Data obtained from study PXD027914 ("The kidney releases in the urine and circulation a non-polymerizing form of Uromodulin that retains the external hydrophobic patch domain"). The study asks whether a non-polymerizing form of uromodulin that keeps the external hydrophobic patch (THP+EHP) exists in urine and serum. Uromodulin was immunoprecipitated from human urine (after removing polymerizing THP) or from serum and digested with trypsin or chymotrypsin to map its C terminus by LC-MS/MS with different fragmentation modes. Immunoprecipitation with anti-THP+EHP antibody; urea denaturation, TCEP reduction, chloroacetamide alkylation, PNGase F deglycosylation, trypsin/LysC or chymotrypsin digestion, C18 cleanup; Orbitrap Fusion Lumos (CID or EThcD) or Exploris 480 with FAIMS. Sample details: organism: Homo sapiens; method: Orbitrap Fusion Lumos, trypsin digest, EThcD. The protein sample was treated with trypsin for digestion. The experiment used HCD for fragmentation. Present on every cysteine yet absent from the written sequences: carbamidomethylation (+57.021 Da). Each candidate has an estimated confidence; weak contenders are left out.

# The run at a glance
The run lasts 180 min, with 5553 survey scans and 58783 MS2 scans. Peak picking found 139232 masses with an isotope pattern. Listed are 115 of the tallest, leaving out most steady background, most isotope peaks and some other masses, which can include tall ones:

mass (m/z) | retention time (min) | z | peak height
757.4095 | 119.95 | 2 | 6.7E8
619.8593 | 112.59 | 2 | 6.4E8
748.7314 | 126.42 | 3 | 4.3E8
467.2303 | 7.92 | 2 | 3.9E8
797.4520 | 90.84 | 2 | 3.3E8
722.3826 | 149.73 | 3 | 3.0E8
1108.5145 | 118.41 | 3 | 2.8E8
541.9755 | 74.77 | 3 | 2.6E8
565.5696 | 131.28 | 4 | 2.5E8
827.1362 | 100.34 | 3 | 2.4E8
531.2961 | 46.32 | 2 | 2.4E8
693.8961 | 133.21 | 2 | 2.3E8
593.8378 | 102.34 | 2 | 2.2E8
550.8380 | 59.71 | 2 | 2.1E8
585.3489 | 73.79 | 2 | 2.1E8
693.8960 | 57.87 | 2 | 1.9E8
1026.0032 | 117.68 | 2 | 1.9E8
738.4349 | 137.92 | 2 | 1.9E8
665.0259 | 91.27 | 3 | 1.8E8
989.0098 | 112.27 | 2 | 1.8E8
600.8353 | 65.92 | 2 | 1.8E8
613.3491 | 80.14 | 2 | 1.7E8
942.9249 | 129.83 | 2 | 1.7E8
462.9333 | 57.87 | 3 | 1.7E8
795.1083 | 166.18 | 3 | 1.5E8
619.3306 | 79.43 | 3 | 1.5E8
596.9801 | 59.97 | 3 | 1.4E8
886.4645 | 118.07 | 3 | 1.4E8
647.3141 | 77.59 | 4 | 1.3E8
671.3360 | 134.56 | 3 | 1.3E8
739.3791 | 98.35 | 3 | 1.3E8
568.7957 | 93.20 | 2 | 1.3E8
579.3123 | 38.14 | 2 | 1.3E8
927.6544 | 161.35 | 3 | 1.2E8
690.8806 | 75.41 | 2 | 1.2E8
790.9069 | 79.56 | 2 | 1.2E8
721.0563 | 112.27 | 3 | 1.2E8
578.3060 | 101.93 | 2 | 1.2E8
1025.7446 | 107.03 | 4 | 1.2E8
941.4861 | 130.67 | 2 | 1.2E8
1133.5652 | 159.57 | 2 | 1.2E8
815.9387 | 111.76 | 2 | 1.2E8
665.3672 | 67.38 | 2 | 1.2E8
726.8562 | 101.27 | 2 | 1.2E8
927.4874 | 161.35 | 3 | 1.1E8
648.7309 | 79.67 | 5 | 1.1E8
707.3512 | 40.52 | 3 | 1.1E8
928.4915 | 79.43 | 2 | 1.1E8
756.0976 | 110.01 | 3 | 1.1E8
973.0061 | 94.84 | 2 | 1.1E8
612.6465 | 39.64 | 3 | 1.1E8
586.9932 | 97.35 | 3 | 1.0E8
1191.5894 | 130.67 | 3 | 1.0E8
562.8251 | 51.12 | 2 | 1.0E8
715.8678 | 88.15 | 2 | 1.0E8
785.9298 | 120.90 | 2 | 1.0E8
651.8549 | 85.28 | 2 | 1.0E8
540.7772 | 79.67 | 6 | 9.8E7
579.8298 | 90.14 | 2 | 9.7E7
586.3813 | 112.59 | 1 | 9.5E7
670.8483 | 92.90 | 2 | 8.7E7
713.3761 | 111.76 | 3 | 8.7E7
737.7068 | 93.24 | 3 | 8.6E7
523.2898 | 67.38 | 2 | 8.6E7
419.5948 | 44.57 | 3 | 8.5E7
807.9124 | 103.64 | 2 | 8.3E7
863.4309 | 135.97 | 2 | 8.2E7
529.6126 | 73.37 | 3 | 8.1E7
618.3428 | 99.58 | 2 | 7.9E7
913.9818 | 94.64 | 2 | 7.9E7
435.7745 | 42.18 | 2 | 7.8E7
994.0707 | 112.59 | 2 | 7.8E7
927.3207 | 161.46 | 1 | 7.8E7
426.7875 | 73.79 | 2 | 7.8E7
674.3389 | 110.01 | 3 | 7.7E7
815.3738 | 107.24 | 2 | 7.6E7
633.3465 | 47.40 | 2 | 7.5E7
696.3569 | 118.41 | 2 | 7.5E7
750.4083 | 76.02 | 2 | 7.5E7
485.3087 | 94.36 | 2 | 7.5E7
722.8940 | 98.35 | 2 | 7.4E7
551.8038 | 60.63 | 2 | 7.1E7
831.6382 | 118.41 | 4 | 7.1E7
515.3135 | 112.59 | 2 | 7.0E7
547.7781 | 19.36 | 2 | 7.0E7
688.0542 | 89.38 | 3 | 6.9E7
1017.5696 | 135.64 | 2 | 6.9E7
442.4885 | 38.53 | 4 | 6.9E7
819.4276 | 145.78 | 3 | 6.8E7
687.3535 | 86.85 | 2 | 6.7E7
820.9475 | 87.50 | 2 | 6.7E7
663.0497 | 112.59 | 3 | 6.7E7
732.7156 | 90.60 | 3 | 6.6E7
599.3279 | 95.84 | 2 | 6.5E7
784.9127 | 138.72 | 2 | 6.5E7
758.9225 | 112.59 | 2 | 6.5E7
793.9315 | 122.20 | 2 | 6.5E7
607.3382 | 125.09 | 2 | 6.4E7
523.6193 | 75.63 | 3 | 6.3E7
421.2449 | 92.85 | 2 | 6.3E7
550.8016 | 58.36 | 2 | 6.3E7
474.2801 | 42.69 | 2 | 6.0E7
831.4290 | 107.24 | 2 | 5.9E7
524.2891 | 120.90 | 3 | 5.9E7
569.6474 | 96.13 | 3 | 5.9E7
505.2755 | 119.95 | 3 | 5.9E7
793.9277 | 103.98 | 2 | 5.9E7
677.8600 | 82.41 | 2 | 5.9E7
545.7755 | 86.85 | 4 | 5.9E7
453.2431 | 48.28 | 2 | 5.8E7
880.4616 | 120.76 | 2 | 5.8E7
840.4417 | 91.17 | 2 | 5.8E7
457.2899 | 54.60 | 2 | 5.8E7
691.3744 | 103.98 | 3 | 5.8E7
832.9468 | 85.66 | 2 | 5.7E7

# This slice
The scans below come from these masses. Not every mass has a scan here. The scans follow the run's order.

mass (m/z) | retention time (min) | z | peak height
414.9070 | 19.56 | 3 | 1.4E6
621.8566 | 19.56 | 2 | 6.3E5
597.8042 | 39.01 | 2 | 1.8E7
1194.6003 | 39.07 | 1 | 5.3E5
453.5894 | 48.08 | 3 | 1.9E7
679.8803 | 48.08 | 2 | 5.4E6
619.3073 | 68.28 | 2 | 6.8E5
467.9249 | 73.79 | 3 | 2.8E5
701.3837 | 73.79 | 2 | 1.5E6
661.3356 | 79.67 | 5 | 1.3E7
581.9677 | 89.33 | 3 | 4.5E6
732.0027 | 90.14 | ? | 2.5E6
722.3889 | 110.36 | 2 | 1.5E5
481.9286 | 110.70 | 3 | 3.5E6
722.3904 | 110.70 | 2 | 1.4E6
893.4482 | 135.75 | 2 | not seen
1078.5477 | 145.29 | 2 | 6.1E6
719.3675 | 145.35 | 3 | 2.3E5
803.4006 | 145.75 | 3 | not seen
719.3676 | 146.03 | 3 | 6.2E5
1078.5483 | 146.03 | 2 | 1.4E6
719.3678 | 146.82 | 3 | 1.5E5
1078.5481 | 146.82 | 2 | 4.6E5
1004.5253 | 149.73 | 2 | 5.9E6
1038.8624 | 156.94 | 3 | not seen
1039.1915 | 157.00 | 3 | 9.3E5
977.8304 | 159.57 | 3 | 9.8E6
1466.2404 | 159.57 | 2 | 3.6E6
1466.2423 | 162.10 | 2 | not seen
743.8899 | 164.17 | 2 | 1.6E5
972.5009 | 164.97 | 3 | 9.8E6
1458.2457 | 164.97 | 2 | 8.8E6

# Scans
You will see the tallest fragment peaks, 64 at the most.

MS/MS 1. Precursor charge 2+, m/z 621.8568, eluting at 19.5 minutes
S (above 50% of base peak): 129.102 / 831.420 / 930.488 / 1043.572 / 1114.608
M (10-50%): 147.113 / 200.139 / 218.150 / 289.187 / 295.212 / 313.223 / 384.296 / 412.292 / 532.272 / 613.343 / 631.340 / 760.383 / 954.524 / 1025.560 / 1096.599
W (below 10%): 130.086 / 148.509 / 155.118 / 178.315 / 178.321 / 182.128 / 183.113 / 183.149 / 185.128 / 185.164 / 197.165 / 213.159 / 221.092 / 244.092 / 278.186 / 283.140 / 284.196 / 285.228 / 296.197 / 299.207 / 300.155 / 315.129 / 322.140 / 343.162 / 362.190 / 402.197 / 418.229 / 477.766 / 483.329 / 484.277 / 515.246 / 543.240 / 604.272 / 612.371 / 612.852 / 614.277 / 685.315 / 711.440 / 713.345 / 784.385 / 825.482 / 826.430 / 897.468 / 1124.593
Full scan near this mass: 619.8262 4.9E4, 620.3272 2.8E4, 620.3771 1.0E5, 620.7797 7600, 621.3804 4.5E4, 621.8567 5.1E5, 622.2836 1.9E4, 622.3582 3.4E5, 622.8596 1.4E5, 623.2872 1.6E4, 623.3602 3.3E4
What it could be: {"KAIVAEVNEAAK": "99%"}
Matched peaks: y1 at 147.11, y2 at 218.15, y3 at 289.19, y4 at 418.23, y5 at 532.27, y6 at 631.34, y7 at 760.38, y8 at 831.42, y9 at 930.49, y10 at 1043.57, y11 at 1114.61, b2 at 200.14, b3 at 313.22, b4 at 412.29, b5 at 483.33, b6 at 612.37, b7 at 711.44, b8 at 825.48, b9 at 954.52, b9++ at 477.77, b10 at 1025.56, b11 at 1096.60, y1-H2O at 129.10, y1-NH3 at 130.09, y5-NH3 at 515.25, b2-H2O at 182.13, b2-NH3 at 183.11, b3-H2O at 295.21, b3-NH3 at 296.20, a3 at 285.23, a4 at 384.30, prec-H2O++ at 612.85, prec-NH3++ at 613.34, int(AI) at 185.13, int(IV-CO) at 185.16, int(IV) at 213.16, int(NE) at 244.09, int(AIV) at 284.20, int(VAE) at 300.16, int(NEA) at 315.13, int(EVN) at 343.16

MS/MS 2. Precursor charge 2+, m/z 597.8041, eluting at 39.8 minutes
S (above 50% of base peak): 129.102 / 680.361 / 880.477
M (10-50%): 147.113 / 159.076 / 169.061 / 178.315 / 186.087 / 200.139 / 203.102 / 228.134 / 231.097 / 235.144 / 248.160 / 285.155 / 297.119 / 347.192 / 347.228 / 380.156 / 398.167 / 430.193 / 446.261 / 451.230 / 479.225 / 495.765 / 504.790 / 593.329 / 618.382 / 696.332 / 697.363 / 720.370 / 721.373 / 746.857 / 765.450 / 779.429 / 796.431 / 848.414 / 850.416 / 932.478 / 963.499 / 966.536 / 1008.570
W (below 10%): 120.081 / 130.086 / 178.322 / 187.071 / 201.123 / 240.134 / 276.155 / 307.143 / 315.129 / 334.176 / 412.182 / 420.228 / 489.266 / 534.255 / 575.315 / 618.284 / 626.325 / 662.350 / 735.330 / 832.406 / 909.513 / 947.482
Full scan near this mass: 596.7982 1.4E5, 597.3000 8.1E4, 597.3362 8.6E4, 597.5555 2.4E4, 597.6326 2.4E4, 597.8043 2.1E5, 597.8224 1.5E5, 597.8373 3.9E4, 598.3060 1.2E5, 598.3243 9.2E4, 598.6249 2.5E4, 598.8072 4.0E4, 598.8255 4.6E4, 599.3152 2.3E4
What it could be: {"EGQTVSFVAEK": "99%"}
Matched peaks: y1 at 147.11, y2 at 276.16, y3 at 347.19, y4 at 446.26, y5 at 593.33, y6 at 680.36, y7 at 779.43, y8 at 880.48, b2 at 187.07, b3 at 315.13, b8 at 848.41, y1-H2O at 129.10, y1-NH3 at 130.09, y5-H2O at 575.32, y6-H2O at 662.35, y9-H2O++ at 495.77, b2-H2O at 169.06, b3-H2O at 297.12, b4-H2O at 398.17, a2 at 159.08, int(VSF) at 334.18, immonium F at 120.08
Probable co-eluting peptide: GEKDFSALVTK, 2+, precursor 597.82. Ions: y2 at 248.16, y3 at 347.23, b4 at 430.19, y6 at 618.38, b7 at 735.33, y7 at 765.45, b9 at 947.48, y9 at 1008.57

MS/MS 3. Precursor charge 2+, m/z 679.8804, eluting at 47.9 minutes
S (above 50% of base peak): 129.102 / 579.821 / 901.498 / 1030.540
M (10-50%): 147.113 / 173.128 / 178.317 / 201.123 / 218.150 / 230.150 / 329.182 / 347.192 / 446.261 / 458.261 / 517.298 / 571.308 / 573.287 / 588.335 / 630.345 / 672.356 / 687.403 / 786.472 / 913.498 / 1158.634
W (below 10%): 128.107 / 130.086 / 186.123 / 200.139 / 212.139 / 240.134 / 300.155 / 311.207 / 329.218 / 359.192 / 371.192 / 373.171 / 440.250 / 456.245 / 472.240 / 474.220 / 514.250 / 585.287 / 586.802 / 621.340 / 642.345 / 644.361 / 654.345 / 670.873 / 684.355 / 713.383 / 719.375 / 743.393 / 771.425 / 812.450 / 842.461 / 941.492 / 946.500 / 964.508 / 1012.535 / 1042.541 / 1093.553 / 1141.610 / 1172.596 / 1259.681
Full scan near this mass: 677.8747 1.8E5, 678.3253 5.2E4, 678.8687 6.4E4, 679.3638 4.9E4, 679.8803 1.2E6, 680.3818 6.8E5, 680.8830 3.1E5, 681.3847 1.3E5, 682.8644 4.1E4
What it could be: {"VTKEDVVAAVEAK": "99%"}
Matched peaks: y1 at 147.11, y2 at 218.15, y3 at 347.19, y4 at 446.26, y5 at 517.30, y6 at 588.34, y7 at 687.40, y8 at 786.47, y9 at 901.50, y10 at 1030.54, y11 at 1158.63, y11++ at 579.82, y12 at 1259.68, y12++ at 630.35, b2 at 201.12, b3 at 329.22, b4 at 458.26, b5 at 573.29, b6 at 672.36, b7 at 771.43, b8 at 842.46, b9 at 913.50, b11 at 1141.61, b11++ at 571.31, y1-H2O at 129.10, y1-NH3 at 130.09, y2-H2O at 200.14, y3-H2O at 329.18, y10-H2O at 1012.54, y12-H2O++ at 621.34, b3-H2O at 311.21, b4-H2O at 440.25, b6-H2O at 654.35, a2 at 173.13, a6 at 644.36, prec-H2O++ at 670.87, int(TK-H2O) at 212.14, int(TK) at 230.15, int(AVE) at 300.16, int(TKE) at 359.19, int(AAVE) at 371.19, int(KED) at 373.17, int(KEDV) at 472.24, int(TKED) at 474.22

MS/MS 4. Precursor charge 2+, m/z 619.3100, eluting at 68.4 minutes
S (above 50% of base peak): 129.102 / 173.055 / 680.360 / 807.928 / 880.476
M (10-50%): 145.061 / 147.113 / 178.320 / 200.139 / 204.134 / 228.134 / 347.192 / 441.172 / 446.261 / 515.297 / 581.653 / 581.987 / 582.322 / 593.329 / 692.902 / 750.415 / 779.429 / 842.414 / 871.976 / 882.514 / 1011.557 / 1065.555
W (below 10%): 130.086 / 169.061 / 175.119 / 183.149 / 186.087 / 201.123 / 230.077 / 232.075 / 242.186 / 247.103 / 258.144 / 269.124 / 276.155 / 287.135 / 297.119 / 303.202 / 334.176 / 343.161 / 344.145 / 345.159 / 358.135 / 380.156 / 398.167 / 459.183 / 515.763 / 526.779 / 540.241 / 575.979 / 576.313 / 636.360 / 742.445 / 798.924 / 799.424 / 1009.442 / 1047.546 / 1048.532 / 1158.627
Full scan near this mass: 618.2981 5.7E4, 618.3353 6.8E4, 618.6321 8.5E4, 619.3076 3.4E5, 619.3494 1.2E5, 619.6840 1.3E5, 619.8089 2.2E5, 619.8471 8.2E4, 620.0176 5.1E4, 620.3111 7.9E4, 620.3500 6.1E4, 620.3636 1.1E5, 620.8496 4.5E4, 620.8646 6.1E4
Relative to scan 2, this peptide measures about 43.01 Da heavier. The peaks in common include that scan's y1, y2, y3, y4, y5, y6, y7 and y8. Moved by the same mass: that scan's b2 to 230.08, b3 to 358.14.
What it could be: {"[Carbamyl]-EGQTVSFVAEK": "90%"}
Matched peaks: y1 at 147.11, y2 at 276.16, y3 at 347.19, y4 at 446.26, y5 at 593.33, y6 at 680.36, y7 at 779.43, y8 at 880.48, y10 at 1065.56, b1 at 173.06, b2 at 230.08, b3 at 358.14, b4 at 459.18, y1-H2O at 129.10, y1-NH3 at 130.09, y2-H2O at 258.14, y10-H2O at 1047.55, y10-NH3 at 1048.53, b4-H2O at 441.17, b5-H2O at 540.24, a1 at 145.06, int(GQ) at 186.09, int(TV) at 201.12, int(GQT-H2O) at 269.12, int(GQT) at 287.14, int(VSF) at 334.18

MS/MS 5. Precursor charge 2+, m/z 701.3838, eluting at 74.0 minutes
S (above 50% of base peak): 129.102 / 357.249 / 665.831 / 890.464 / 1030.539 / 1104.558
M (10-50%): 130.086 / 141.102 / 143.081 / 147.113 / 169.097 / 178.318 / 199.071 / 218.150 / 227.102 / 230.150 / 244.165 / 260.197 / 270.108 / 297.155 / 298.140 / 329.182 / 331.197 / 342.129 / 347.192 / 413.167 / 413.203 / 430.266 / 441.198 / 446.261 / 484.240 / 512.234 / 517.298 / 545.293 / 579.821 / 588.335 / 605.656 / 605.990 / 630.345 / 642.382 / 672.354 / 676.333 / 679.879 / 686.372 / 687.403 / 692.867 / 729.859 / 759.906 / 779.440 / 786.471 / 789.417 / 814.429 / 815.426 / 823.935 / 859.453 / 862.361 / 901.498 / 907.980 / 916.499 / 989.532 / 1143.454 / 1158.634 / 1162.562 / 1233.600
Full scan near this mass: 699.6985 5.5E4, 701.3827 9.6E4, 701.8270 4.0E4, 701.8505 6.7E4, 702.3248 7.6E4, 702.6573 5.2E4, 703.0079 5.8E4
Relative to scan 3, the neutral mass is about 43.01 Da heavier. The peaks in common include that scan's y6, y7, y8, y9, y10, y11, y11++ and y12++. Moved by the same mass: scan 3's b7 to 814.43.
What it could be: {"[Carbamyl]-VTKEDVVAAVEAK": "90%"}
Matched peaks: y1 at 147.11, y2 at 218.15, y3 at 347.19, y4 at 446.26, y5 at 517.30, y6 at 588.34, y7 at 687.40, y8 at 786.47, y9 at 901.50, y10 at 1030.54, y11 at 1158.63, y11++ at 579.82, y12++ at 630.35, b1 at 143.08, b7 at 814.43, y1-H2O at 129.10, y1-NH3 at 130.09, y3-H2O at 329.18, b4-NH3 at 484.24, prec-NH3++ at 692.87

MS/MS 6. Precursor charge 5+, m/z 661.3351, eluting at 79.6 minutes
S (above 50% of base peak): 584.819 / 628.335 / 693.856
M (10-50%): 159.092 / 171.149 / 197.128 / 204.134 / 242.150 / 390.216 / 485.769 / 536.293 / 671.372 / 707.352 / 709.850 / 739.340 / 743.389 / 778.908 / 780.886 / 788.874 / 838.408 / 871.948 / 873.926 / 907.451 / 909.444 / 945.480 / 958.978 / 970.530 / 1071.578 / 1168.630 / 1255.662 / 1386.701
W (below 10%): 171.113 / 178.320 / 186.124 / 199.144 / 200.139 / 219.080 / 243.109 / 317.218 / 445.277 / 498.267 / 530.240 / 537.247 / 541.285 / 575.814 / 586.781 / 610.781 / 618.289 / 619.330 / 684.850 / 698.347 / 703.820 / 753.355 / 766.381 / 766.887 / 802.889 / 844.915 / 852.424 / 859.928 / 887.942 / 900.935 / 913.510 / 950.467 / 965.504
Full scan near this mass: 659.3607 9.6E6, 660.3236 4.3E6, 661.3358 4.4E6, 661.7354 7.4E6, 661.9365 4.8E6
What it could be: {"AAVVNQGGGHANHSLFWAVMSPTGGGKPEGALGK": "90%"}
Matched peaks: y2 at 204.13, y3 at 317.22, y5 at 445.28, y7 at 671.37, y10 at 913.51, y11 at 970.53, y11++ at 485.77, y12 at 1071.58, y12++ at 536.29, y13 at 1168.63, y13++ at 584.82, y13+++ at 390.22, y14 at 1255.66, y14++ at 628.34, y15 at 1386.70, y15++ at 693.86, y16++ at 743.39, y17++ at 778.91, y18++ at 871.95, y19++ at 945.48, y28+++ at 907.45, b3 at 242.15, b15++ at 707.35, b16++ at 780.89, b17++ at 873.93, b18++ at 909.44, b19++ at 958.98, y2-H2O at 186.12, y13-H2O++ at 575.81, y14-H2O++ at 619.33, y15-H2O++ at 684.85, b15-H2O++ at 698.35, b18-NH3++ at 900.94, b19-NH3++ at 950.47, int(AV) at 171.11, int(VV-CO) at 171.15, int(VV) at 199.14, int(MS) at 219.08, int(NQ) at 243.11, int(PTGGGK) at 498.27, immonium W at 159.09

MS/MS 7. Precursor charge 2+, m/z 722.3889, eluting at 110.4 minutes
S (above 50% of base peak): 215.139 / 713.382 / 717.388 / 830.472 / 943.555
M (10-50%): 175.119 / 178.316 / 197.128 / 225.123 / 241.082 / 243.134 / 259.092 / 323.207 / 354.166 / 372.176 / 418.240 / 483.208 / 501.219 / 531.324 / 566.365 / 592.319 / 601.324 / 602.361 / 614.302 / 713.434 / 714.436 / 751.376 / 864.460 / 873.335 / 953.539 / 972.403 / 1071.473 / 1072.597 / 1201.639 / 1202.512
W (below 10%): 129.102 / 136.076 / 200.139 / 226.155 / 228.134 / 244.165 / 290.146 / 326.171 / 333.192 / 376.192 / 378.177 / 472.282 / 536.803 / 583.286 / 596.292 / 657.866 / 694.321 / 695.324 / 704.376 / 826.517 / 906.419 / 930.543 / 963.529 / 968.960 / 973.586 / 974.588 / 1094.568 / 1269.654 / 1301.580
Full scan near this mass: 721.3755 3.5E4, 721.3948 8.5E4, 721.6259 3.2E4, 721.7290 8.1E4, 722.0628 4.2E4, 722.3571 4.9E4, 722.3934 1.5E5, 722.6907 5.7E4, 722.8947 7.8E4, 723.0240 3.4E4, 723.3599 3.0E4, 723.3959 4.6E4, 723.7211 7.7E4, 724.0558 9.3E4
What it could be: {"ELEELLDALKDR": "99%"}
Matched peaks: y1 at 175.12, y2 at 290.15, y3 at 418.24, y4 at 531.32, y5 at 602.36, y6 at 717.39, y7 at 830.47, y8 at 943.56, y8++ at 472.28, y9 at 1072.60, y9++ at 536.80, y10 at 1201.64, y10++ at 601.32, y11++ at 657.87, b2 at 243.13, b3 at 372.18, b4 at 501.22, b5 at 614.30, b11 at 1269.65, y10-H2O++ at 592.32, b2-H2O at 225.12, b3-H2O at 354.17, b4-H2O at 483.21, b5-H2O at 596.29, a2 at 215.14, prec-H2O++ at 713.38, int(EE-H2O) at 241.08, int(EE) at 259.09
Probable co-eluting peptide: YAEEHGADVVMVLPASYWK, 3+, precursor 722.35. Ions: y2 at 333.19, y4 at 583.29, y6 at 751.38, y7 at 864.46, b8 at 873.34, y8 at 963.53, b9 at 972.40, b10 at 1071.47, y9 at 1094.57, b11 at 1202.51, b12 at 1301.58

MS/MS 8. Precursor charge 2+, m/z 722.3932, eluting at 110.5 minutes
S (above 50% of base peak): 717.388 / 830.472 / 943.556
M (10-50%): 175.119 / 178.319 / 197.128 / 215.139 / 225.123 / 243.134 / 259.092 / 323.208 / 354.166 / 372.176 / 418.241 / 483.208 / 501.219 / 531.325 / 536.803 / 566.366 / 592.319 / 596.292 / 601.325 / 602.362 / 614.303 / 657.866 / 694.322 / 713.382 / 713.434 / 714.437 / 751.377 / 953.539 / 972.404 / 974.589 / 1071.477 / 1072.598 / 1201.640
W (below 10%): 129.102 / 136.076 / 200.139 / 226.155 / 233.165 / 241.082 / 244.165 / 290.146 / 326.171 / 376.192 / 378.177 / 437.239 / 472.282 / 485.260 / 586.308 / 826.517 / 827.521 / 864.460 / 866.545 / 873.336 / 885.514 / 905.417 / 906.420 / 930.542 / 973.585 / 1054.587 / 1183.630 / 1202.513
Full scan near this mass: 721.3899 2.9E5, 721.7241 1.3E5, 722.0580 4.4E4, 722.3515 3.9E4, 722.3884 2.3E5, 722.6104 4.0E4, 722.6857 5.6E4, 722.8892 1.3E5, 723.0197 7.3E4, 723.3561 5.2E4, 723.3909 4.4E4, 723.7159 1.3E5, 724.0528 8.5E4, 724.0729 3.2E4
Same precursor as scan 7 and at about the same time. The peaks in common include that scan's y7, y8, y8++, y9, y9++, y10, y10++ and y11++.
What it could be: {"ELEELLDALKDR": "90%"}
Matched peaks: y1 at 175.12, y2 at 290.15, y3 at 418.24, y4 at 531.33, y5 at 602.36, y6 at 717.39, y7 at 830.47, y8 at 943.56, y8++ at 472.28, y9 at 1072.60, y9++ at 536.80, y10 at 1201.64, y10++ at 601.33, y11++ at 657.87, b2 at 243.13, b3 at 372.18, b4 at 501.22, b5 at 614.30, y9-H2O at 1054.59, y10-H2O at 1183.63, y10-H2O++ at 592.32, b2-H2O at 225.12, b3-H2O at 354.17, b4-H2O at 483.21, b5-H2O at 596.29, a2 at 215.14, a5 at 586.31, prec-H2O++ at 713.38, int(EE-H2O) at 241.08, int(EE) at 259.09, int(LEEL) at 485.26
Probable co-eluting peptide: YAEEHGADVVMVLPASYWK, 3+, precursor 722.35. Ions: y6 at 751.38, y7 at 864.46, b8 at 873.34, b9 at 972.40, b10 at 1071.48, b11 at 1202.51

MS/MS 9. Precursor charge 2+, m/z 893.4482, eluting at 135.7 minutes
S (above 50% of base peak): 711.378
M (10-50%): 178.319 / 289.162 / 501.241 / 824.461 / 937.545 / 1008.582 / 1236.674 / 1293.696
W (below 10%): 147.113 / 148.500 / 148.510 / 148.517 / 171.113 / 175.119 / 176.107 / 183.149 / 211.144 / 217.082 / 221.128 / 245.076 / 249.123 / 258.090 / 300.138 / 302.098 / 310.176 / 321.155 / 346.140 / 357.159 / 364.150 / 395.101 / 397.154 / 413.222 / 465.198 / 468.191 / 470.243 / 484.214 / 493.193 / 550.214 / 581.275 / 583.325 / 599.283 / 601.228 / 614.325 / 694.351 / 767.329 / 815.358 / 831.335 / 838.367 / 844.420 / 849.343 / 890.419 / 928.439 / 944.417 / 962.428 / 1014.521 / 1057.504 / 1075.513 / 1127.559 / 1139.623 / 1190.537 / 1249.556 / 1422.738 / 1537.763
What it could be: {"FTDEGPMALLPLPDNR": "99%"}
Matched peaks: y1 at 175.12, y2 at 289.16, y4 at 501.24, y5 at 614.33, y6 at 711.38, y7 at 824.46, y8 at 937.55, y9 at 1008.58, y10 at 1139.62, y11 at 1236.67, y12 at 1293.70, y13 at 1422.74, y14 at 1537.76, b2 at 249.12, b3 at 364.15, b4 at 493.19, b5 at 550.21, b8 at 849.34, b9 at 962.43, b10 at 1075.51, y4-NH3 at 484.21, y6-NH3 at 694.35, b3-H2O at 346.14, b8-H2O at 831.34, b9-H2O at 944.42, b10-H2O at 1057.50, a2 at 221.13, a4 at 465.20, int(LP-CO) at 183.15, int(LP) at 211.14, int(TD) at 217.08, int(DE) at 245.08, int(PMA) at 300.14, int(DEG) at 302.10, int(GPMA) at 357.16, int(PMAL) at 413.22

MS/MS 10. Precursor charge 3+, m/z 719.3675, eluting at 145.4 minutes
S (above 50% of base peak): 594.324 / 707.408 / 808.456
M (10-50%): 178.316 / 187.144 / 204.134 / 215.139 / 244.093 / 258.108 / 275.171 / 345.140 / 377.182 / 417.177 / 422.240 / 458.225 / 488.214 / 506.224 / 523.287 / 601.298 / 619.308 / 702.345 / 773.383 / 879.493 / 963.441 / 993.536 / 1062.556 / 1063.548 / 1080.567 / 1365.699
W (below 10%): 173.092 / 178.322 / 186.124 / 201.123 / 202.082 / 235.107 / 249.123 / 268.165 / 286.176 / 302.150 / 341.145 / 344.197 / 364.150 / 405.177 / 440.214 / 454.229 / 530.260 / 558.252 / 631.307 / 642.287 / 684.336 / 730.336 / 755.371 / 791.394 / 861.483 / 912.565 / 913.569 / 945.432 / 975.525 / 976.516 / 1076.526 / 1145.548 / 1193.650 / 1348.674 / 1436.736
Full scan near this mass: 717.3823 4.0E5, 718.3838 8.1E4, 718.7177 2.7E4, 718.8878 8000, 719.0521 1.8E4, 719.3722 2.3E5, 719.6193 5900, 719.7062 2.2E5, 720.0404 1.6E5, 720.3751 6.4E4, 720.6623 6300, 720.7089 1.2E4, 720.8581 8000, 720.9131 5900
What it could be: {"AADFTLTAGDLSNATLATFAGK": "99%"}
Matched peaks: y2 at 204.13, y3 at 275.17, y4 at 422.24, y5 at 523.29, y6 at 594.32, y7 at 707.41, y8 at 808.46, y9 at 879.49, y10 at 993.54, y11 at 1080.57, y12 at 1193.65, y14 at 1365.70, y15 at 1436.74, b3 at 258.11, b4 at 405.18, b5 at 506.22, b6 at 619.31, b8 at 791.39, b10 at 963.44, b11 at 1076.53, y2-H2O at 186.12, y9-H2O at 861.48, y10-H2O at 975.53, y10-NH3 at 976.52, y11-H2O at 1062.56, y11-NH3 at 1063.55, y14-NH3 at 1348.67, b5-H2O at 488.21, b6-H2O at 601.30, b7-H2O at 702.35, b8-H2O at 773.38, b10-H2O at 945.43, b12-H2O at 1145.55, a4 at 377.18, int(TA) at 173.09, int(TL-CO) at 187.14, int(LS) at 201.12, int(SN) at 202.08, int(TL) at 215.14, int(AGD) at 244.09, int(FT) at 249.12, int(LTA-H2O) at 268.17, int(LTA) at 286.18, int(TAGD) at 345.14, int(DFT) at 364.15

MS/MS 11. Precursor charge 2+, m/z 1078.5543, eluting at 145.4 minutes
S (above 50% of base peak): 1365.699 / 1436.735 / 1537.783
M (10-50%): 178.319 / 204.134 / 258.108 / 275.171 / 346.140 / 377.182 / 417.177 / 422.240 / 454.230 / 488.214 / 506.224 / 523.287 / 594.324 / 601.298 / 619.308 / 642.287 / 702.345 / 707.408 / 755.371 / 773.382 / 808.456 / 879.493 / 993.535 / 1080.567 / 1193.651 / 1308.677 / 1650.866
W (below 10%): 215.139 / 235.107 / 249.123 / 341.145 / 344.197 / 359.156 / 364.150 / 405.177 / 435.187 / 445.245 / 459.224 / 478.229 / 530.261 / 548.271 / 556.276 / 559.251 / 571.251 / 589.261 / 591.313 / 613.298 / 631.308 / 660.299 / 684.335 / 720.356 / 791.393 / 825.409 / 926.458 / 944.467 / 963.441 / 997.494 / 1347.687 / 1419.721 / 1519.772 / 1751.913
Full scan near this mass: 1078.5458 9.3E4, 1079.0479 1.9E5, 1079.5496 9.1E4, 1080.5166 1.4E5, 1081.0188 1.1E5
The same neutral mass as scan 10, in a different charge state and at about the same time. Shared peaks include scan 10's y7, y8, y9, y10, y11, y12, y14 and y15.
What it could be: {"AADFTLTAGDLSNATLATFAGK": "90%"}
Matched peaks: y2 at 204.13, y3 at 275.17, y4 at 422.24, y5 at 523.29, y6 at 594.32, y7 at 707.41, y8 at 808.46, y9 at 879.49, y10 at 993.54, y11 at 1080.57, y12 at 1193.65, y13 at 1308.68, y14 at 1365.70, y15 at 1436.74, y16 at 1537.78, y17 at 1650.87, y18 at 1751.91, b3 at 258.11, b4 at 405.18, b5 at 506.22, b6 at 619.31, b7 at 720.36, b8 at 791.39, b10 at 963.44, y14-H2O at 1347.69, y15-NH3 at 1419.72, y16-H2O at 1519.77, b5-H2O at 488.21, b6-H2O at 601.30, b7-H2O at 702.35, b8-H2O at 773.38, a4 at 377.18, a5 at 478.23, a6 at 591.31, int(TL) at 215.14, int(FT) at 249.12, int(DFT-H2O) at 346.14, int(DFT) at 364.15, int(ADFT) at 435.19

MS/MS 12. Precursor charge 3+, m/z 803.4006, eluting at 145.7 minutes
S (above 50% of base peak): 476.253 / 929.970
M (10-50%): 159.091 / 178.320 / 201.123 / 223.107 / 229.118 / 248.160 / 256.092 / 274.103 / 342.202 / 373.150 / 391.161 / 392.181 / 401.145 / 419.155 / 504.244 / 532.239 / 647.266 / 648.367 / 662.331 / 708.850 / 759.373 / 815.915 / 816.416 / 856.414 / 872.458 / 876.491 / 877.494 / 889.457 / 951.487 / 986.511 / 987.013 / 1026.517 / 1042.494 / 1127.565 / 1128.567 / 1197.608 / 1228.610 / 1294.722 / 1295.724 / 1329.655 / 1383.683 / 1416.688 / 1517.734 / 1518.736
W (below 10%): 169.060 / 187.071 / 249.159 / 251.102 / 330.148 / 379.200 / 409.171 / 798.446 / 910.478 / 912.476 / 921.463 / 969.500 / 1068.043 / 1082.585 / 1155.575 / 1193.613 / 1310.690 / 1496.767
What it could be: {"EGSYLDLLTSTTTHNIWPMTK": "99%"}
Matched peaks: y2 at 248.16, y3 at 379.20, y4 at 476.25, y5 at 662.33, y7 at 889.46, y8 at 1026.52, y9 at 1127.57, y10 at 1228.61, y11 at 1329.66, y12 at 1416.69, y12++ at 708.85, y13 at 1517.73, y13++ at 759.37, y14++ at 815.92, y15++ at 872.46, y16++ at 929.97, y17++ at 986.51, y18++ at 1068.04, b2 at 187.07, b3 at 274.10, y16-NH3++ at 921.46, b2-H2O at 169.06, b3-H2O at 256.09, b4-H2O at 419.16, b5-H2O at 532.24, b6-H2O at 647.27, int(LD-CO) at 201.12, int(SY-CO) at 223.11, int(LD) at 229.12, int(SY) at 251.10, int(PMT) at 330.15, int(LDL) at 342.20, int(YLD) at 392.18, immonium W at 159.09, y14++ iso1 at 816.42, y17++ iso1 at 987.01, y9 iso1 at 1128.57, y13 iso1 at 1518.74
Probable co-eluting peptide: LTTNHGDIVLELNAEKAPLTVANFIEYVK, 4+, precursor 803.94. Ions: y7 at 912.48, b9 at 951.49, y9 at 1082.59, b11 at 1193.61

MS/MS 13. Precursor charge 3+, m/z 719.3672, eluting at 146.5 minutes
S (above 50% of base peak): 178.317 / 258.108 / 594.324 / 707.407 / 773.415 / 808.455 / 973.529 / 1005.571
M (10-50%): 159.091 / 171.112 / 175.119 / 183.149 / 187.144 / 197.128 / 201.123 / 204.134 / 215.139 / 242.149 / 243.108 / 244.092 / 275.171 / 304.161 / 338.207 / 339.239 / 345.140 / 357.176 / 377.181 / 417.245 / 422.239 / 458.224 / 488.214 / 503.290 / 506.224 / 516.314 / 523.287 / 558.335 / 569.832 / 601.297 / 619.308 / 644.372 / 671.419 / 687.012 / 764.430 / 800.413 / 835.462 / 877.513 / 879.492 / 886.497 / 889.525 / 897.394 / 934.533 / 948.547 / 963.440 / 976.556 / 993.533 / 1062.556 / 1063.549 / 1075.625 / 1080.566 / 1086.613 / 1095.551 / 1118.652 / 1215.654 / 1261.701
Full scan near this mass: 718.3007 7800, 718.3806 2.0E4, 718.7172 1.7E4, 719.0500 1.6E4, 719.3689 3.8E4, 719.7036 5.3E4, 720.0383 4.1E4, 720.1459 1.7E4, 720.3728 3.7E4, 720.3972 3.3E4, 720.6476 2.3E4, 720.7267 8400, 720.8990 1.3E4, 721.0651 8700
Same precursor as scan 10. The peaks in common include that scan's y4, y5, y6, y7, y8, y9, y10 and y11.
What it could be: {"AADFTLTAGDLSNATLATFAGK": "99%"}
Matched peaks: y2 at 204.13, y3 at 275.17, y4 at 422.24, y5 at 523.29, y6 at 594.32, y7 at 707.41, y8 at 808.46, y9 at 879.49, y10 at 993.53, y11 at 1080.57, b3 at 258.11, b5 at 506.22, b6 at 619.31, b10 at 963.44, y11-H2O at 1062.56, y11-NH3 at 1063.55, b5-H2O at 488.21, b6-H2O at 601.30, int(AGD) at 244.09, int(TAGD) at 345.14, int(AGDL) at 357.18, int(TFAG) at 377.18
Probable co-eluting peptide: AVAPLKPAADAIQLDSTELSIEQVLER, 4+, precursor 720.15. Ions: b2 at 171.11, y1 at 175.12, b3 at 242.15, y2 at 304.16, y3 at 417.25, y4 at 516.31, y5 at 644.37, y6 at 773.42, y7 at 886.50, b10 at 934.53, y8 at 973.53, b11 at 1005.57, y9 at 1086.61, b12 at 1118.65, y10 at 1215.65

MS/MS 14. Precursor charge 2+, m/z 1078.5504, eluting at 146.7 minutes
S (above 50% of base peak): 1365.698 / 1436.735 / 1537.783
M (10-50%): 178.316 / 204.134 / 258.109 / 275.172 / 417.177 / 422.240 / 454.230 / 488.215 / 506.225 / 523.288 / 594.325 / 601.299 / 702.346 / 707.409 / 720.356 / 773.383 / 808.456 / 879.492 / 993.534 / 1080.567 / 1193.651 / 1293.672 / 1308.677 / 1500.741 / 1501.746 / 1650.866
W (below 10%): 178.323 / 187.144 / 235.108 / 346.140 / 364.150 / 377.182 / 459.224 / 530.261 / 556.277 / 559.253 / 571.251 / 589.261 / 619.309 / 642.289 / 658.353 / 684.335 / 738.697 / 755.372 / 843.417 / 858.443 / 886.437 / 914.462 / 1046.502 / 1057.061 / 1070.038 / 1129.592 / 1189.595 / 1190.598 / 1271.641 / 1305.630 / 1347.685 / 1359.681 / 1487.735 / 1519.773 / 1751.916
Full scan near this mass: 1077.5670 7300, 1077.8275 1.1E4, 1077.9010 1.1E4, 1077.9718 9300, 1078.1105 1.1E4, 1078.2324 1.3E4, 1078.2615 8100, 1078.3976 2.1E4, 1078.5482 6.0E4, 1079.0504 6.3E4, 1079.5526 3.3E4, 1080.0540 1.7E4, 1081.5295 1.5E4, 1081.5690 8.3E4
Same neutral mass as scan 10, in a different charge state. Recurring here: that scan's y7, y8, y9, y10, y11, y12, y14 and y15.
What it could be: {"AADFTLTAGDLSNATLATFAGK": "99%"}
Matched peaks: y2 at 204.13, y3 at 275.17, y4 at 422.24, y5 at 523.29, y6 at 594.33, y7 at 707.41, y8 at 808.46, y9 at 879.49, y10 at 993.53, y11 at 1080.57, y12 at 1193.65, y13 at 1308.68, y14 at 1365.70, y15 at 1436.74, y16 at 1537.78, y17 at 1650.87, y18 at 1751.92, b3 at 258.11, b5 at 506.23, b6 at 619.31, b7 at 720.36, y14-H2O at 1347.69, y16-H2O at 1519.77, b5-H2O at 488.22, b6-H2O at 601.30, b7-H2O at 702.35, b8-H2O at 773.38, prec-NH3++ at 1070.04, int(DFT-H2O) at 346.14, int(DFT) at 364.15, int(TFAG) at 377.18

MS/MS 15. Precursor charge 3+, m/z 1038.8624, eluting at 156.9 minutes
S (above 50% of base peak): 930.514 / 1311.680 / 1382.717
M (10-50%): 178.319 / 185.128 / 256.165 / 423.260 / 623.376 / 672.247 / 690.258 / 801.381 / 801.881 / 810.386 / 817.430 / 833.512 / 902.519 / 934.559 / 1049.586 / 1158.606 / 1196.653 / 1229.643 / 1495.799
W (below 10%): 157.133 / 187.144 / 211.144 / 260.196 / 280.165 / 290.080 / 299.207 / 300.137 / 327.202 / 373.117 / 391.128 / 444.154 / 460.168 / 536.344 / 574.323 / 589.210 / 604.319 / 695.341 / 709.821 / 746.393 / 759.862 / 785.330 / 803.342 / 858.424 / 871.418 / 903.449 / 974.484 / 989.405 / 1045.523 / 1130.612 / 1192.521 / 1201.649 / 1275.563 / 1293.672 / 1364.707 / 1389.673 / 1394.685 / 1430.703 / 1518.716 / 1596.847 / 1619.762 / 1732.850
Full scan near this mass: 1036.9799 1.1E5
What it could be: {"LAAAGYNRIPMACETLADFDTPLSIYLK": "99%"}
Matched peaks: y2 at 260.20, y3 at 423.26, y4 at 536.34, y5 at 623.38, y7 at 833.51, y8 at 934.56, y9 at 1049.59, y10 at 1196.65, y11 at 1311.68, y12 at 1382.72, y13 at 1495.80, y14 at 1596.85, y24++ at 1394.69, b2 at 185.13, b3 at 256.17, b4 at 327.20, b8 at 817.43, b9 at 930.51, b11 at 1158.61, b12 at 1229.64, b13 at 1389.67, b13++ at 695.34, b14 at 1518.72, b14++ at 759.86, b15 at 1619.76, b15++ at 810.39, b16 at 1732.85, y11-H2O at 1293.67, y12-H2O at 1364.71, b15-H2O++ at 801.38, a2 at 157.13, a4 at 299.21, a9 at 902.52, a11 at 1130.61, a12 at 1201.65, int(IP) at 211.14, int(CE) at 290.08, int(PMA) at 300.14, int(CET-H2O) at 373.12, int(CET) at 391.13, int(PMAC) at 460.17, int(PLSIY) at 574.32, int(PMACE) at 589.21, int(PMACET) at 690.26, b15-H2O++ iso1 at 801.88

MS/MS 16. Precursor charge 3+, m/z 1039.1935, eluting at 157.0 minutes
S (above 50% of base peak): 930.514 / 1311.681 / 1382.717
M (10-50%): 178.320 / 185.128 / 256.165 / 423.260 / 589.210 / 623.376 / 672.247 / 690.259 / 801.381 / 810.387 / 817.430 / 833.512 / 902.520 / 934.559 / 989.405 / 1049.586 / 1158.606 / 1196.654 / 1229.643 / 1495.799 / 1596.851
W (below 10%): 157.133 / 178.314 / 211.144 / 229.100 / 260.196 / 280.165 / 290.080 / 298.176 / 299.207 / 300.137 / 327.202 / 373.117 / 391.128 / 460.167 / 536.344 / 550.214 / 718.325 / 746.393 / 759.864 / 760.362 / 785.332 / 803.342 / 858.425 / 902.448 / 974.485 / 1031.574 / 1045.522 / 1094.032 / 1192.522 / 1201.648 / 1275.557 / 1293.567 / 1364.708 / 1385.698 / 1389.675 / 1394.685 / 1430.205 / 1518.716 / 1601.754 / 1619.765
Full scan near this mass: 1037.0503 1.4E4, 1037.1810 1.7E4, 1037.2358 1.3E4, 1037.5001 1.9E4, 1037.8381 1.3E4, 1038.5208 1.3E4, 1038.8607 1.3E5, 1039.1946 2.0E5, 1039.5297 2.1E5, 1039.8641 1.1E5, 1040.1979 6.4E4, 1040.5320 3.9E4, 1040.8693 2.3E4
What it could be: {"LAAAGYNRIPMACETLADFDTPLSIYLK with an M+1 precursor": "99%"}
Matched peaks: y2 at 260.20, y3 at 423.26, y4 at 536.34, y5 at 623.38, y7 at 833.51, y8 at 934.56, y9 at 1049.59, y10 at 1196.65, y11 at 1311.68, y12 at 1382.72, y13 at 1495.80, y14 at 1596.85, y24++ at 1394.69, y25++ at 1430.21, b2 at 185.13, b3 at 256.17, b4 at 327.20, b8 at 817.43, b9 at 930.51, b11 at 1158.61, b12 at 1229.64, b13 at 1389.68, b14 at 1518.72, b14++ at 759.86, b15 at 1619.77, b15++ at 810.39, b17++ at 902.45, y9-H2O at 1031.57, y12-H2O at 1364.71, b15-H2O at 1601.75, b15-H2O++ at 801.38, a2 at 157.13, a4 at 299.21, a9 at 902.52, a12 at 1201.65, int(IP) at 211.14, int(PM) at 229.10, int(PLS-H2O) at 280.17, int(CE) at 290.08, int(PLS) at 298.18, int(PMA) at 300.14, int(CET-H2O) at 373.12, int(CET) at 391.13, int(PMAC) at 460.17, int(PMACE) at 589.21, int(PMACET) at 690.26, b14++ iso1 at 760.36

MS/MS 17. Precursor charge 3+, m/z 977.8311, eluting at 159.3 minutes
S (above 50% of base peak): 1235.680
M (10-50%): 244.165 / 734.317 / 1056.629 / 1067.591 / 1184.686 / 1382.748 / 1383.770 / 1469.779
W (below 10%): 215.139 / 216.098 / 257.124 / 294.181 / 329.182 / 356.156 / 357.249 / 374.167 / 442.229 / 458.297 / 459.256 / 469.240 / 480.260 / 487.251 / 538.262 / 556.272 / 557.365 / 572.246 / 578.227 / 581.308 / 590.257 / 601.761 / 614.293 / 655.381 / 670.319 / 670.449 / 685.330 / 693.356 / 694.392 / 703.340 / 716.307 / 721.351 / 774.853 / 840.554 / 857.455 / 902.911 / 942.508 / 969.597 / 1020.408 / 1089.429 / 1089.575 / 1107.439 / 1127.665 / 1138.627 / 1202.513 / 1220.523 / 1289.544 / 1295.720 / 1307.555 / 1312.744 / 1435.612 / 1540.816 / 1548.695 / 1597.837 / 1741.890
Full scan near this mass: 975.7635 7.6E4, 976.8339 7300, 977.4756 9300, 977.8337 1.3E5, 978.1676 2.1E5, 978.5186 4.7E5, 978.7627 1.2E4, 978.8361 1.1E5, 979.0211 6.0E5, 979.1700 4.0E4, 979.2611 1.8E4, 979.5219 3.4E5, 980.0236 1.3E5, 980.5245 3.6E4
What it could be: {"FM[Oxidation]GPEGVGNDSISQIAQGASEGLLVTLPK": "99%"}
Matched peaks: y2 at 244.17, y3 at 357.25, y4 at 458.30, y5 at 557.37, y6 at 670.45, y8 at 840.55, y9 at 969.60, y10 at 1056.63, y11 at 1127.67, y12 at 1184.69, y13 at 1312.74, y14 at 1383.77, b5 at 578.23, b7 at 734.32, b10 at 1020.41, b11 at 1107.44, b12 at 1220.52, b13 at 1307.56, b14 at 1435.61, b15 at 1548.70, y13-NH3 at 1295.72, b7-CH4SO at 670.32, b7-H2O at 716.31, b11-H2O at 1089.43, b12-H2O at 1202.51, b13-H2O at 1289.54, int(GAS) at 216.10, int(AQG) at 257.12, int(ISQ) at 329.18
Probable co-eluting peptide: LTGSGASFPAPIYLTWFK, 2+, precursor 978.52. Ions: b2 at 215.14, y2 at 294.18, y3 at 480.26, b6 at 487.25, y4 at 581.31, y5 at 694.39, b8 at 721.35, y6 at 857.46, y8 at 1067.59, y9 at 1138.63, y10 at 1235.68, y11 at 1382.75, y12 at 1469.78, y13 at 1540.82, y14 at 1597.84, y16 at 1741.89

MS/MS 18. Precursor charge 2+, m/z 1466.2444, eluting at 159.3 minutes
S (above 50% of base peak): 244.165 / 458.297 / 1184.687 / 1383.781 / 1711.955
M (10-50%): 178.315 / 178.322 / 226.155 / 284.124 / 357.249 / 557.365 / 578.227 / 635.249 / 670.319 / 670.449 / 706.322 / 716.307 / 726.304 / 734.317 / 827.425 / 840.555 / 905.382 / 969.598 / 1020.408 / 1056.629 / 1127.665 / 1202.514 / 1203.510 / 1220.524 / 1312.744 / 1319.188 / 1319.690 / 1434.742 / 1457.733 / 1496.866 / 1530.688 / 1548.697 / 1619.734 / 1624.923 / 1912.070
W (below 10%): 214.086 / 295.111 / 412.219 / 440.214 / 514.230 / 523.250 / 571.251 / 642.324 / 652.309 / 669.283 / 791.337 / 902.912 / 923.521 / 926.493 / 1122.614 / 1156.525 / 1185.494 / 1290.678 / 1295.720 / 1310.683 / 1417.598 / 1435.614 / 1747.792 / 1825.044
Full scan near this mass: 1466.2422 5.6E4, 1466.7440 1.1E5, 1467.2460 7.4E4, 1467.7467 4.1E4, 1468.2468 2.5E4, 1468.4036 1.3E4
The same neutral mass as scan 17, at another charge and at about the same time. Shared peaks include that scan's y6, y8, y9, y10, y11, y12, y13 and y14.
What it could be: {"FM[Oxidation]GPEGVGNDSISQIAQGASEGLLVTLPK": "99%"}
Matched peaks: y2 at 244.17, y3 at 357.25, y4 at 458.30, y5 at 557.37, y6 at 670.45, y8 at 840.56, y9 at 969.60, y10 at 1056.63, y11 at 1127.67, y12 at 1184.69, y13 at 1312.74, y14 at 1383.78, y15 at 1496.87, y16 at 1624.92, y17 at 1711.96, y18 at 1825.04, y19 at 1912.07, y26++ at 1290.68, y27++ at 1319.19, b2 at 295.11, b5 at 578.23, b6 at 635.25, b7 at 734.32, b8 at 791.34, b9 at 905.38, b10 at 1020.41, b12 at 1220.52, b14 at 1435.61, b15 at 1548.70, b16 at 1619.73, b17 at 1747.79, y2-H2O at 226.16, y13-NH3 at 1295.72, y27-NH3++ at 1310.68, b5-CH4SO at 514.23, b6-CH4SO at 571.25, b7-CH4SO at 670.32, b7-H2O at 716.31, b12-CH4SO at 1156.53, b12-H2O at 1202.51, b14-H2O at 1417.60, b15-H2O at 1530.69, a7 at 706.32, prec-NH3++ at 1457.73, int(GPE) at 284.12, int(PEGVG) at 440.21, b12-H2O iso1 at 1203.51, y27++ iso1 at 1319.69

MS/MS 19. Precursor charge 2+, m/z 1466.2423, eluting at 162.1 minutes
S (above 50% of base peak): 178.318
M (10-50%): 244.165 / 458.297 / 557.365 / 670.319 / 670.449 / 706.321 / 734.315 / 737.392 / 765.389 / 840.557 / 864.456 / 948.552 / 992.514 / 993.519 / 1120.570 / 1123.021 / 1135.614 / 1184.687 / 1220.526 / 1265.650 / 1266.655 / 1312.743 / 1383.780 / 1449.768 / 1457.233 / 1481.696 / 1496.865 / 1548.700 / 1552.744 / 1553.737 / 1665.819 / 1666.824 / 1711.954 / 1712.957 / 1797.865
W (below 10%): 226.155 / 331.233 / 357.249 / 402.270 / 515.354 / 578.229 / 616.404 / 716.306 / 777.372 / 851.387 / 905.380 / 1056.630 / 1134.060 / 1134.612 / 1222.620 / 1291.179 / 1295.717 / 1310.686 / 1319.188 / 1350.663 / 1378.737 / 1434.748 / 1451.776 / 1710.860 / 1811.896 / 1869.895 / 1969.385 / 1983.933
Same neutral mass as scan 17, in a different charge state, but 3 min later. The peaks in common include that scan's y4, y5, y6, y8, y10, y12, y13 and y14.
What it could be: {"FM[Oxidation]GPEGVGNDSISQIAQGASEGLLVTLPK": "99%"}
Matched peaks: y2 at 244.17, y3 at 357.25, y4 at 458.30, y5 at 557.37, y6 at 670.45, y8 at 840.56, y10 at 1056.63, y12 at 1184.69, y13 at 1312.74, y14 at 1383.78, y15 at 1496.87, y17 at 1711.95, y27++ at 1319.19, b5 at 578.23, b7 at 734.32, b9 at 905.38, b12 at 1220.53, b15 at 1548.70, y2-H2O at 226.16, y13-NH3 at 1295.72, y27-NH3++ at 1310.69, b7-CH4SO at 670.32, b7-H2O at 716.31, a7 at 706.32, prec-H2O++ at 1457.23, y17 iso1 at 1712.96
Probable co-eluting peptide: GGILSAEHVQQTEMAIMADNFATLALAK, 2+, precursor 1465.75. Ions: y3 at 331.23, y4 at 402.27, y5 at 515.35, y6 at 616.40, b8 at 765.39, b9 at 864.46, y9 at 948.55, b10 at 992.51, b11 at 1120.57, y11 at 1134.61, y12 at 1265.65, b13 at 1350.66, y13 at 1378.74, y14 at 1449.77, b14 at 1481.70, b15 at 1552.74, b16 at 1665.82

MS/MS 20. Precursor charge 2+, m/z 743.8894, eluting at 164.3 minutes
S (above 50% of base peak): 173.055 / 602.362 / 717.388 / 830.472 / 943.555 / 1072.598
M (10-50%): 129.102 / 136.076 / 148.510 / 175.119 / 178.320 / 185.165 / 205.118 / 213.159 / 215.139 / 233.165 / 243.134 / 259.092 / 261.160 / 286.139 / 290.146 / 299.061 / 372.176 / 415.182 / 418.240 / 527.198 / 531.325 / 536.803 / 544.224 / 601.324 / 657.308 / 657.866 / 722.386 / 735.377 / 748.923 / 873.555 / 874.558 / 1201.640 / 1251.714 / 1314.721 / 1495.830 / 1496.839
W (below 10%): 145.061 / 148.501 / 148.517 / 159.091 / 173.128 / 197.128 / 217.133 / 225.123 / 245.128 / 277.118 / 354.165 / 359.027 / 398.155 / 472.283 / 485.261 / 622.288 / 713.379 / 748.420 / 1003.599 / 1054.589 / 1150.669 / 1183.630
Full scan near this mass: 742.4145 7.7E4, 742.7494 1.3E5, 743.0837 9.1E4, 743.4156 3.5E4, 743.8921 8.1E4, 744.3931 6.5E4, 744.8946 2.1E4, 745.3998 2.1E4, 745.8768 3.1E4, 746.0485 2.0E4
Against scan 8, the neutral mass is about 42.99 Da heavier. Shared peaks include scan 8's y7, y8, y8++, y9, y9++, y10, y10++ and y11++. Shifted by that mass: that scan's b4 to 544.22, b5 to 657.31.
What it could be: {"[Carbamyl]-ELEELLDALKDR": "90%"}
Matched peaks: y1 at 175.12, y2 at 290.15, y3 at 418.24, y4 at 531.33, y5 at 602.36, y6 at 717.39, y7 at 830.47, y8 at 943.56, y8++ at 472.28, y9 at 1072.60, y9++ at 536.80, y10 at 1201.64, y10++ at 601.32, y11 at 1314.72, y11++ at 657.87, b1 at 173.06, b2 at 286.14, b3 at 415.18, b4 at 544.22, b5 at 657.31, y9-H2O at 1054.59, y10-H2O at 1183.63, a1 at 145.06, prec-NH3++ at 735.38, int(LE-CO) at 215.14, int(LE-H2O) at 225.12, int(LE) at 243.13, int(EE) at 259.09, int(LEE-H2O) at 354.17, int(LEE) at 372.18, int(LEEL) at 485.26

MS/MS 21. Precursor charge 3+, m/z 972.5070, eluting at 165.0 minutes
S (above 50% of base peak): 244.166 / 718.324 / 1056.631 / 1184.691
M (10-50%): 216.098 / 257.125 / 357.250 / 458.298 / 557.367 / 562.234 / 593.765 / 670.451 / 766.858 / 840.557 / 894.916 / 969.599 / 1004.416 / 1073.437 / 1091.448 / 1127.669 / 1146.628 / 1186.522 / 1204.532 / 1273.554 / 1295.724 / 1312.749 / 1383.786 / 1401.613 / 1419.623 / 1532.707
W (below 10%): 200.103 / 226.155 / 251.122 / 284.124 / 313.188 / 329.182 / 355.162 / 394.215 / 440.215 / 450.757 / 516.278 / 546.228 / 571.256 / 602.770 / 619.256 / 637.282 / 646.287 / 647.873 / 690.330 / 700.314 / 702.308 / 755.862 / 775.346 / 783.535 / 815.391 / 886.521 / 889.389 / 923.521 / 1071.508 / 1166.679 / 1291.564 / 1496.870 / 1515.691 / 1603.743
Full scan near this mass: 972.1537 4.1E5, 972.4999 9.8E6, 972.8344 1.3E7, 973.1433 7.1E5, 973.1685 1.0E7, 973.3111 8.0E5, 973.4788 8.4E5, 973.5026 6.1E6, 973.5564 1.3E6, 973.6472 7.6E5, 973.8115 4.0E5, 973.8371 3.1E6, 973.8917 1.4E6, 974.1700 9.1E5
Relative to scan 19, the neutral mass is about 15.97 Da lighter. Recurring here: scan 19's y5, y6, y8, y10, y12, y13, y14 and y15. Shifted by that mass: that scan's b9 to 889.39, b12 to 1204.53, b15 to 1532.71.
What it could be: {"FMGPEGVGNDSISQIAQGASEGLLVTLPK": "90%"}
Matched peaks: y2 at 244.17, y3 at 357.25, y4 at 458.30, y5 at 557.37, y6 at 670.45, y7 at 783.54, y8 at 840.56, y9 at 969.60, y10 at 1056.63, y11 at 1127.67, y12 at 1184.69, y13 at 1312.75, y14 at 1383.79, y15 at 1496.87, b5 at 562.23, b6 at 619.26, b7 at 718.32, b8 at 775.35, b9 at 889.39, b10 at 1004.42, b11 at 1091.45, b12 at 1204.53, b13 at 1291.56, b14 at 1419.62, b15 at 1532.71, b16 at 1603.74, y2-H2O at 226.16, y12-H2O at 1166.68, y13-NH3 at 1295.72, y13-H2O++ at 647.87, b7-H2O at 700.31, b11-H2O at 1073.44, b12-H2O at 1186.52, b13-H2O at 1273.55, b14-H2O at 1401.61, b15-NH3 at 1515.69, a2 at 251.12, a7 at 690.33, int(AQ) at 200.10, int(SQ) at 216.10, int(AQG) at 257.13, int(GPE) at 284.12, int(QIA) at 313.19, int(ISQ) at 329.18, int(PEGVG) at 440.22

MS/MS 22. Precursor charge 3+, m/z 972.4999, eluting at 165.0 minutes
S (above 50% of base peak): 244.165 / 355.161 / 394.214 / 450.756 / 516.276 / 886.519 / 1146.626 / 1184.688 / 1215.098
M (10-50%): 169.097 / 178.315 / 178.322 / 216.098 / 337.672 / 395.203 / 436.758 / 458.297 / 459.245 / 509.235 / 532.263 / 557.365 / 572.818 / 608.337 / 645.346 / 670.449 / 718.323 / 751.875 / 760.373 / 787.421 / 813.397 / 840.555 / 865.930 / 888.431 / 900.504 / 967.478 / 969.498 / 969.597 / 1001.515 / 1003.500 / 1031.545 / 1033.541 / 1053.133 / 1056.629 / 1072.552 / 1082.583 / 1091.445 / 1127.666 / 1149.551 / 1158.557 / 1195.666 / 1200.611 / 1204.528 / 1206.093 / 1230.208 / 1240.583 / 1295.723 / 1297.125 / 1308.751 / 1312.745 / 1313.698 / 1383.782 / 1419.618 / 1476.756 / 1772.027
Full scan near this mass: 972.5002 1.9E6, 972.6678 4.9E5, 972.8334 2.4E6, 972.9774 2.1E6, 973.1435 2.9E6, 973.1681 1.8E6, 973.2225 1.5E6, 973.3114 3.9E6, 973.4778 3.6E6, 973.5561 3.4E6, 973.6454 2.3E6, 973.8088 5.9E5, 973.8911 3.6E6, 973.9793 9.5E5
The same precursor as scan 21 and at about the same time. Shared peaks include scan 21's y6, y8, y9, y10, y11, y12, y13 and y14.
What it could be: {"FMGPEGVGNDSISQIAQGASEGLLVTLPK": "99%"}
Matched peaks: y2 at 244.17, y4 at 458.30, y5 at 557.37, y6 at 670.45, y8 at 840.56, y9 at 969.60, y10 at 1056.63, y11 at 1127.67, y12 at 1184.69, y13 at 1312.75, y14 at 1383.78, b7 at 718.32, b11 at 1091.45, b12 at 1204.53, b14 at 1419.62, y13-NH3 at 1295.72, int(GAS) at 216.10

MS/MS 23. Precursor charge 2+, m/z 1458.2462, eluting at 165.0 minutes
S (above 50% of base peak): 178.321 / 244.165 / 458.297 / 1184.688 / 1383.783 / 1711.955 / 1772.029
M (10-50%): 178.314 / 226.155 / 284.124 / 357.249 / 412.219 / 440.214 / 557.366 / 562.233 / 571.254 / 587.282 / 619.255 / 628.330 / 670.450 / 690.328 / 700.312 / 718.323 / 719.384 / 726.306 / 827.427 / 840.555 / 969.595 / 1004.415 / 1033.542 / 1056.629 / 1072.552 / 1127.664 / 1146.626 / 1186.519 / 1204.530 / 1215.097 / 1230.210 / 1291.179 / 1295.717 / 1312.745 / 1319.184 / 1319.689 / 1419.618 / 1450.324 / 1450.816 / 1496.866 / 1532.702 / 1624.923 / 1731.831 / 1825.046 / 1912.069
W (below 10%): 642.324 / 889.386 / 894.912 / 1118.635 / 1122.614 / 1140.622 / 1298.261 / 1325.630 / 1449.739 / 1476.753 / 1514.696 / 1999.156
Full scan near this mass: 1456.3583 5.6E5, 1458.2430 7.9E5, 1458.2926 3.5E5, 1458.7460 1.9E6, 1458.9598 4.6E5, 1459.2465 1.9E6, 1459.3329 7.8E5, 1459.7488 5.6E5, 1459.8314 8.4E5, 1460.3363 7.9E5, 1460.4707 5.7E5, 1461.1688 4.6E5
Same neutral mass as scan 22, at another charge and at about the same time. Shared peaks include scan 22's y6, y8, y9, y10, y11, y12, y13 and y14.
What it could be: {"FMGPEGVGNDSISQIAQGASEGLLVTLPK": "99%"}
Matched peaks: y2 at 244.17, y3 at 357.25, y4 at 458.30, y5 at 557.37, y6 at 670.45, y8 at 840.56, y9 at 969.60, y10 at 1056.63, y11 at 1127.66, y12 at 1184.69, y13 at 1312.75, y14 at 1383.78, y15 at 1496.87, y16 at 1624.92, y17 at 1711.96, y18 at 1825.05, y19 at 1912.07, y27++ at 1319.18, b5 at 562.23, b6 at 619.26, b7 at 718.32, b9 at 889.39, b10 at 1004.42, b12 at 1204.53, b14 at 1419.62, b15 at 1532.70, y2-H2O at 226.16, y13-NH3 at 1295.72, b7-H2O at 700.31, b12-H2O at 1186.52, b15-H2O at 1514.70, a7 at 690.33, prec-NH3++ at 1449.74, int(GPE) at 284.12, int(PEGVG) at 440.21, y27++ iso1 at 1319.69

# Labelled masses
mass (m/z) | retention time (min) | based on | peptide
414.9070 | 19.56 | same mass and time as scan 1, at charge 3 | KAIVAEVNEAAK
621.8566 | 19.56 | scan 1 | KAIVAEVNEAAK
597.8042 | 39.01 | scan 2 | EGQTVSFVAEK
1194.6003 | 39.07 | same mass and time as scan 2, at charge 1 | EGQTVSFVAEK
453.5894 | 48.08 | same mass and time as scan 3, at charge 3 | VTKEDVVAAVEAK
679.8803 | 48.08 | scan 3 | VTKEDVVAAVEAK
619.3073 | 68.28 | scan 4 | [Carbamyl]-EGQTVSFVAEK
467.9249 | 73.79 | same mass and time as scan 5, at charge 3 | [Carbamyl]-VTKEDVVAAVEAK
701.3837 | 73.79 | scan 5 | [Carbamyl]-VTKEDVVAAVEAK
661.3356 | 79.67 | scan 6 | AAVVNQGGGHANHSLFWAVMSPTGGGKPEGALGK
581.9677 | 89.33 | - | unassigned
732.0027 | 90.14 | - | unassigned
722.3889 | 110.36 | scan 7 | ELEELLDALKDR
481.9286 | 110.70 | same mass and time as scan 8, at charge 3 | ELEELLDALKDR
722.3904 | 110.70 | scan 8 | ELEELLDALKDR
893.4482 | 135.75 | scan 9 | FTDEGPMALLPLPDNR
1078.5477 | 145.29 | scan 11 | AADFTLTAGDLSNATLATFAGK
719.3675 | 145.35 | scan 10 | AADFTLTAGDLSNATLATFAGK
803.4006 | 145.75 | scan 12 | EGSYLDLLTSTTTHNIWPMTK
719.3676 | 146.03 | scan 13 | AADFTLTAGDLSNATLATFAGK
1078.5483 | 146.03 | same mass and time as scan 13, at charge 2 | AADFTLTAGDLSNATLATFAGK
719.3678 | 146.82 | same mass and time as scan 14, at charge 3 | AADFTLTAGDLSNATLATFAGK
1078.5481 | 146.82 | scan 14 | AADFTLTAGDLSNATLATFAGK
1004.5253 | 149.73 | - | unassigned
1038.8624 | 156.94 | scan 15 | LAAAGYNRIPMACETLADFDTPLSIYLK
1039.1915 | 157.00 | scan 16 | LAAAGYNRIPMACETLADFDTPLSIYLK with an M+1 precursor
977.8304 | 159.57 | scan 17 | FM[Oxidation]GPEGVGNDSISQIAQGASEGLLVTLPK
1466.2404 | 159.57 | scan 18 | FM[Oxidation]GPEGVGNDSISQIAQGASEGLLVTLPK
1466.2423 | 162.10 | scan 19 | FM[Oxidation]GPEGVGNDSISQIAQGASEGLLVTLPK
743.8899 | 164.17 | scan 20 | [Carbamyl]-ELEELLDALKDR
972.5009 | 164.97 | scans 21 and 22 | FMGPEGVGNDSISQIAQGASEGLLVTLPK
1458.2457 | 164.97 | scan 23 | FMGPEGVGNDSISQIAQGASEGLLVTLPK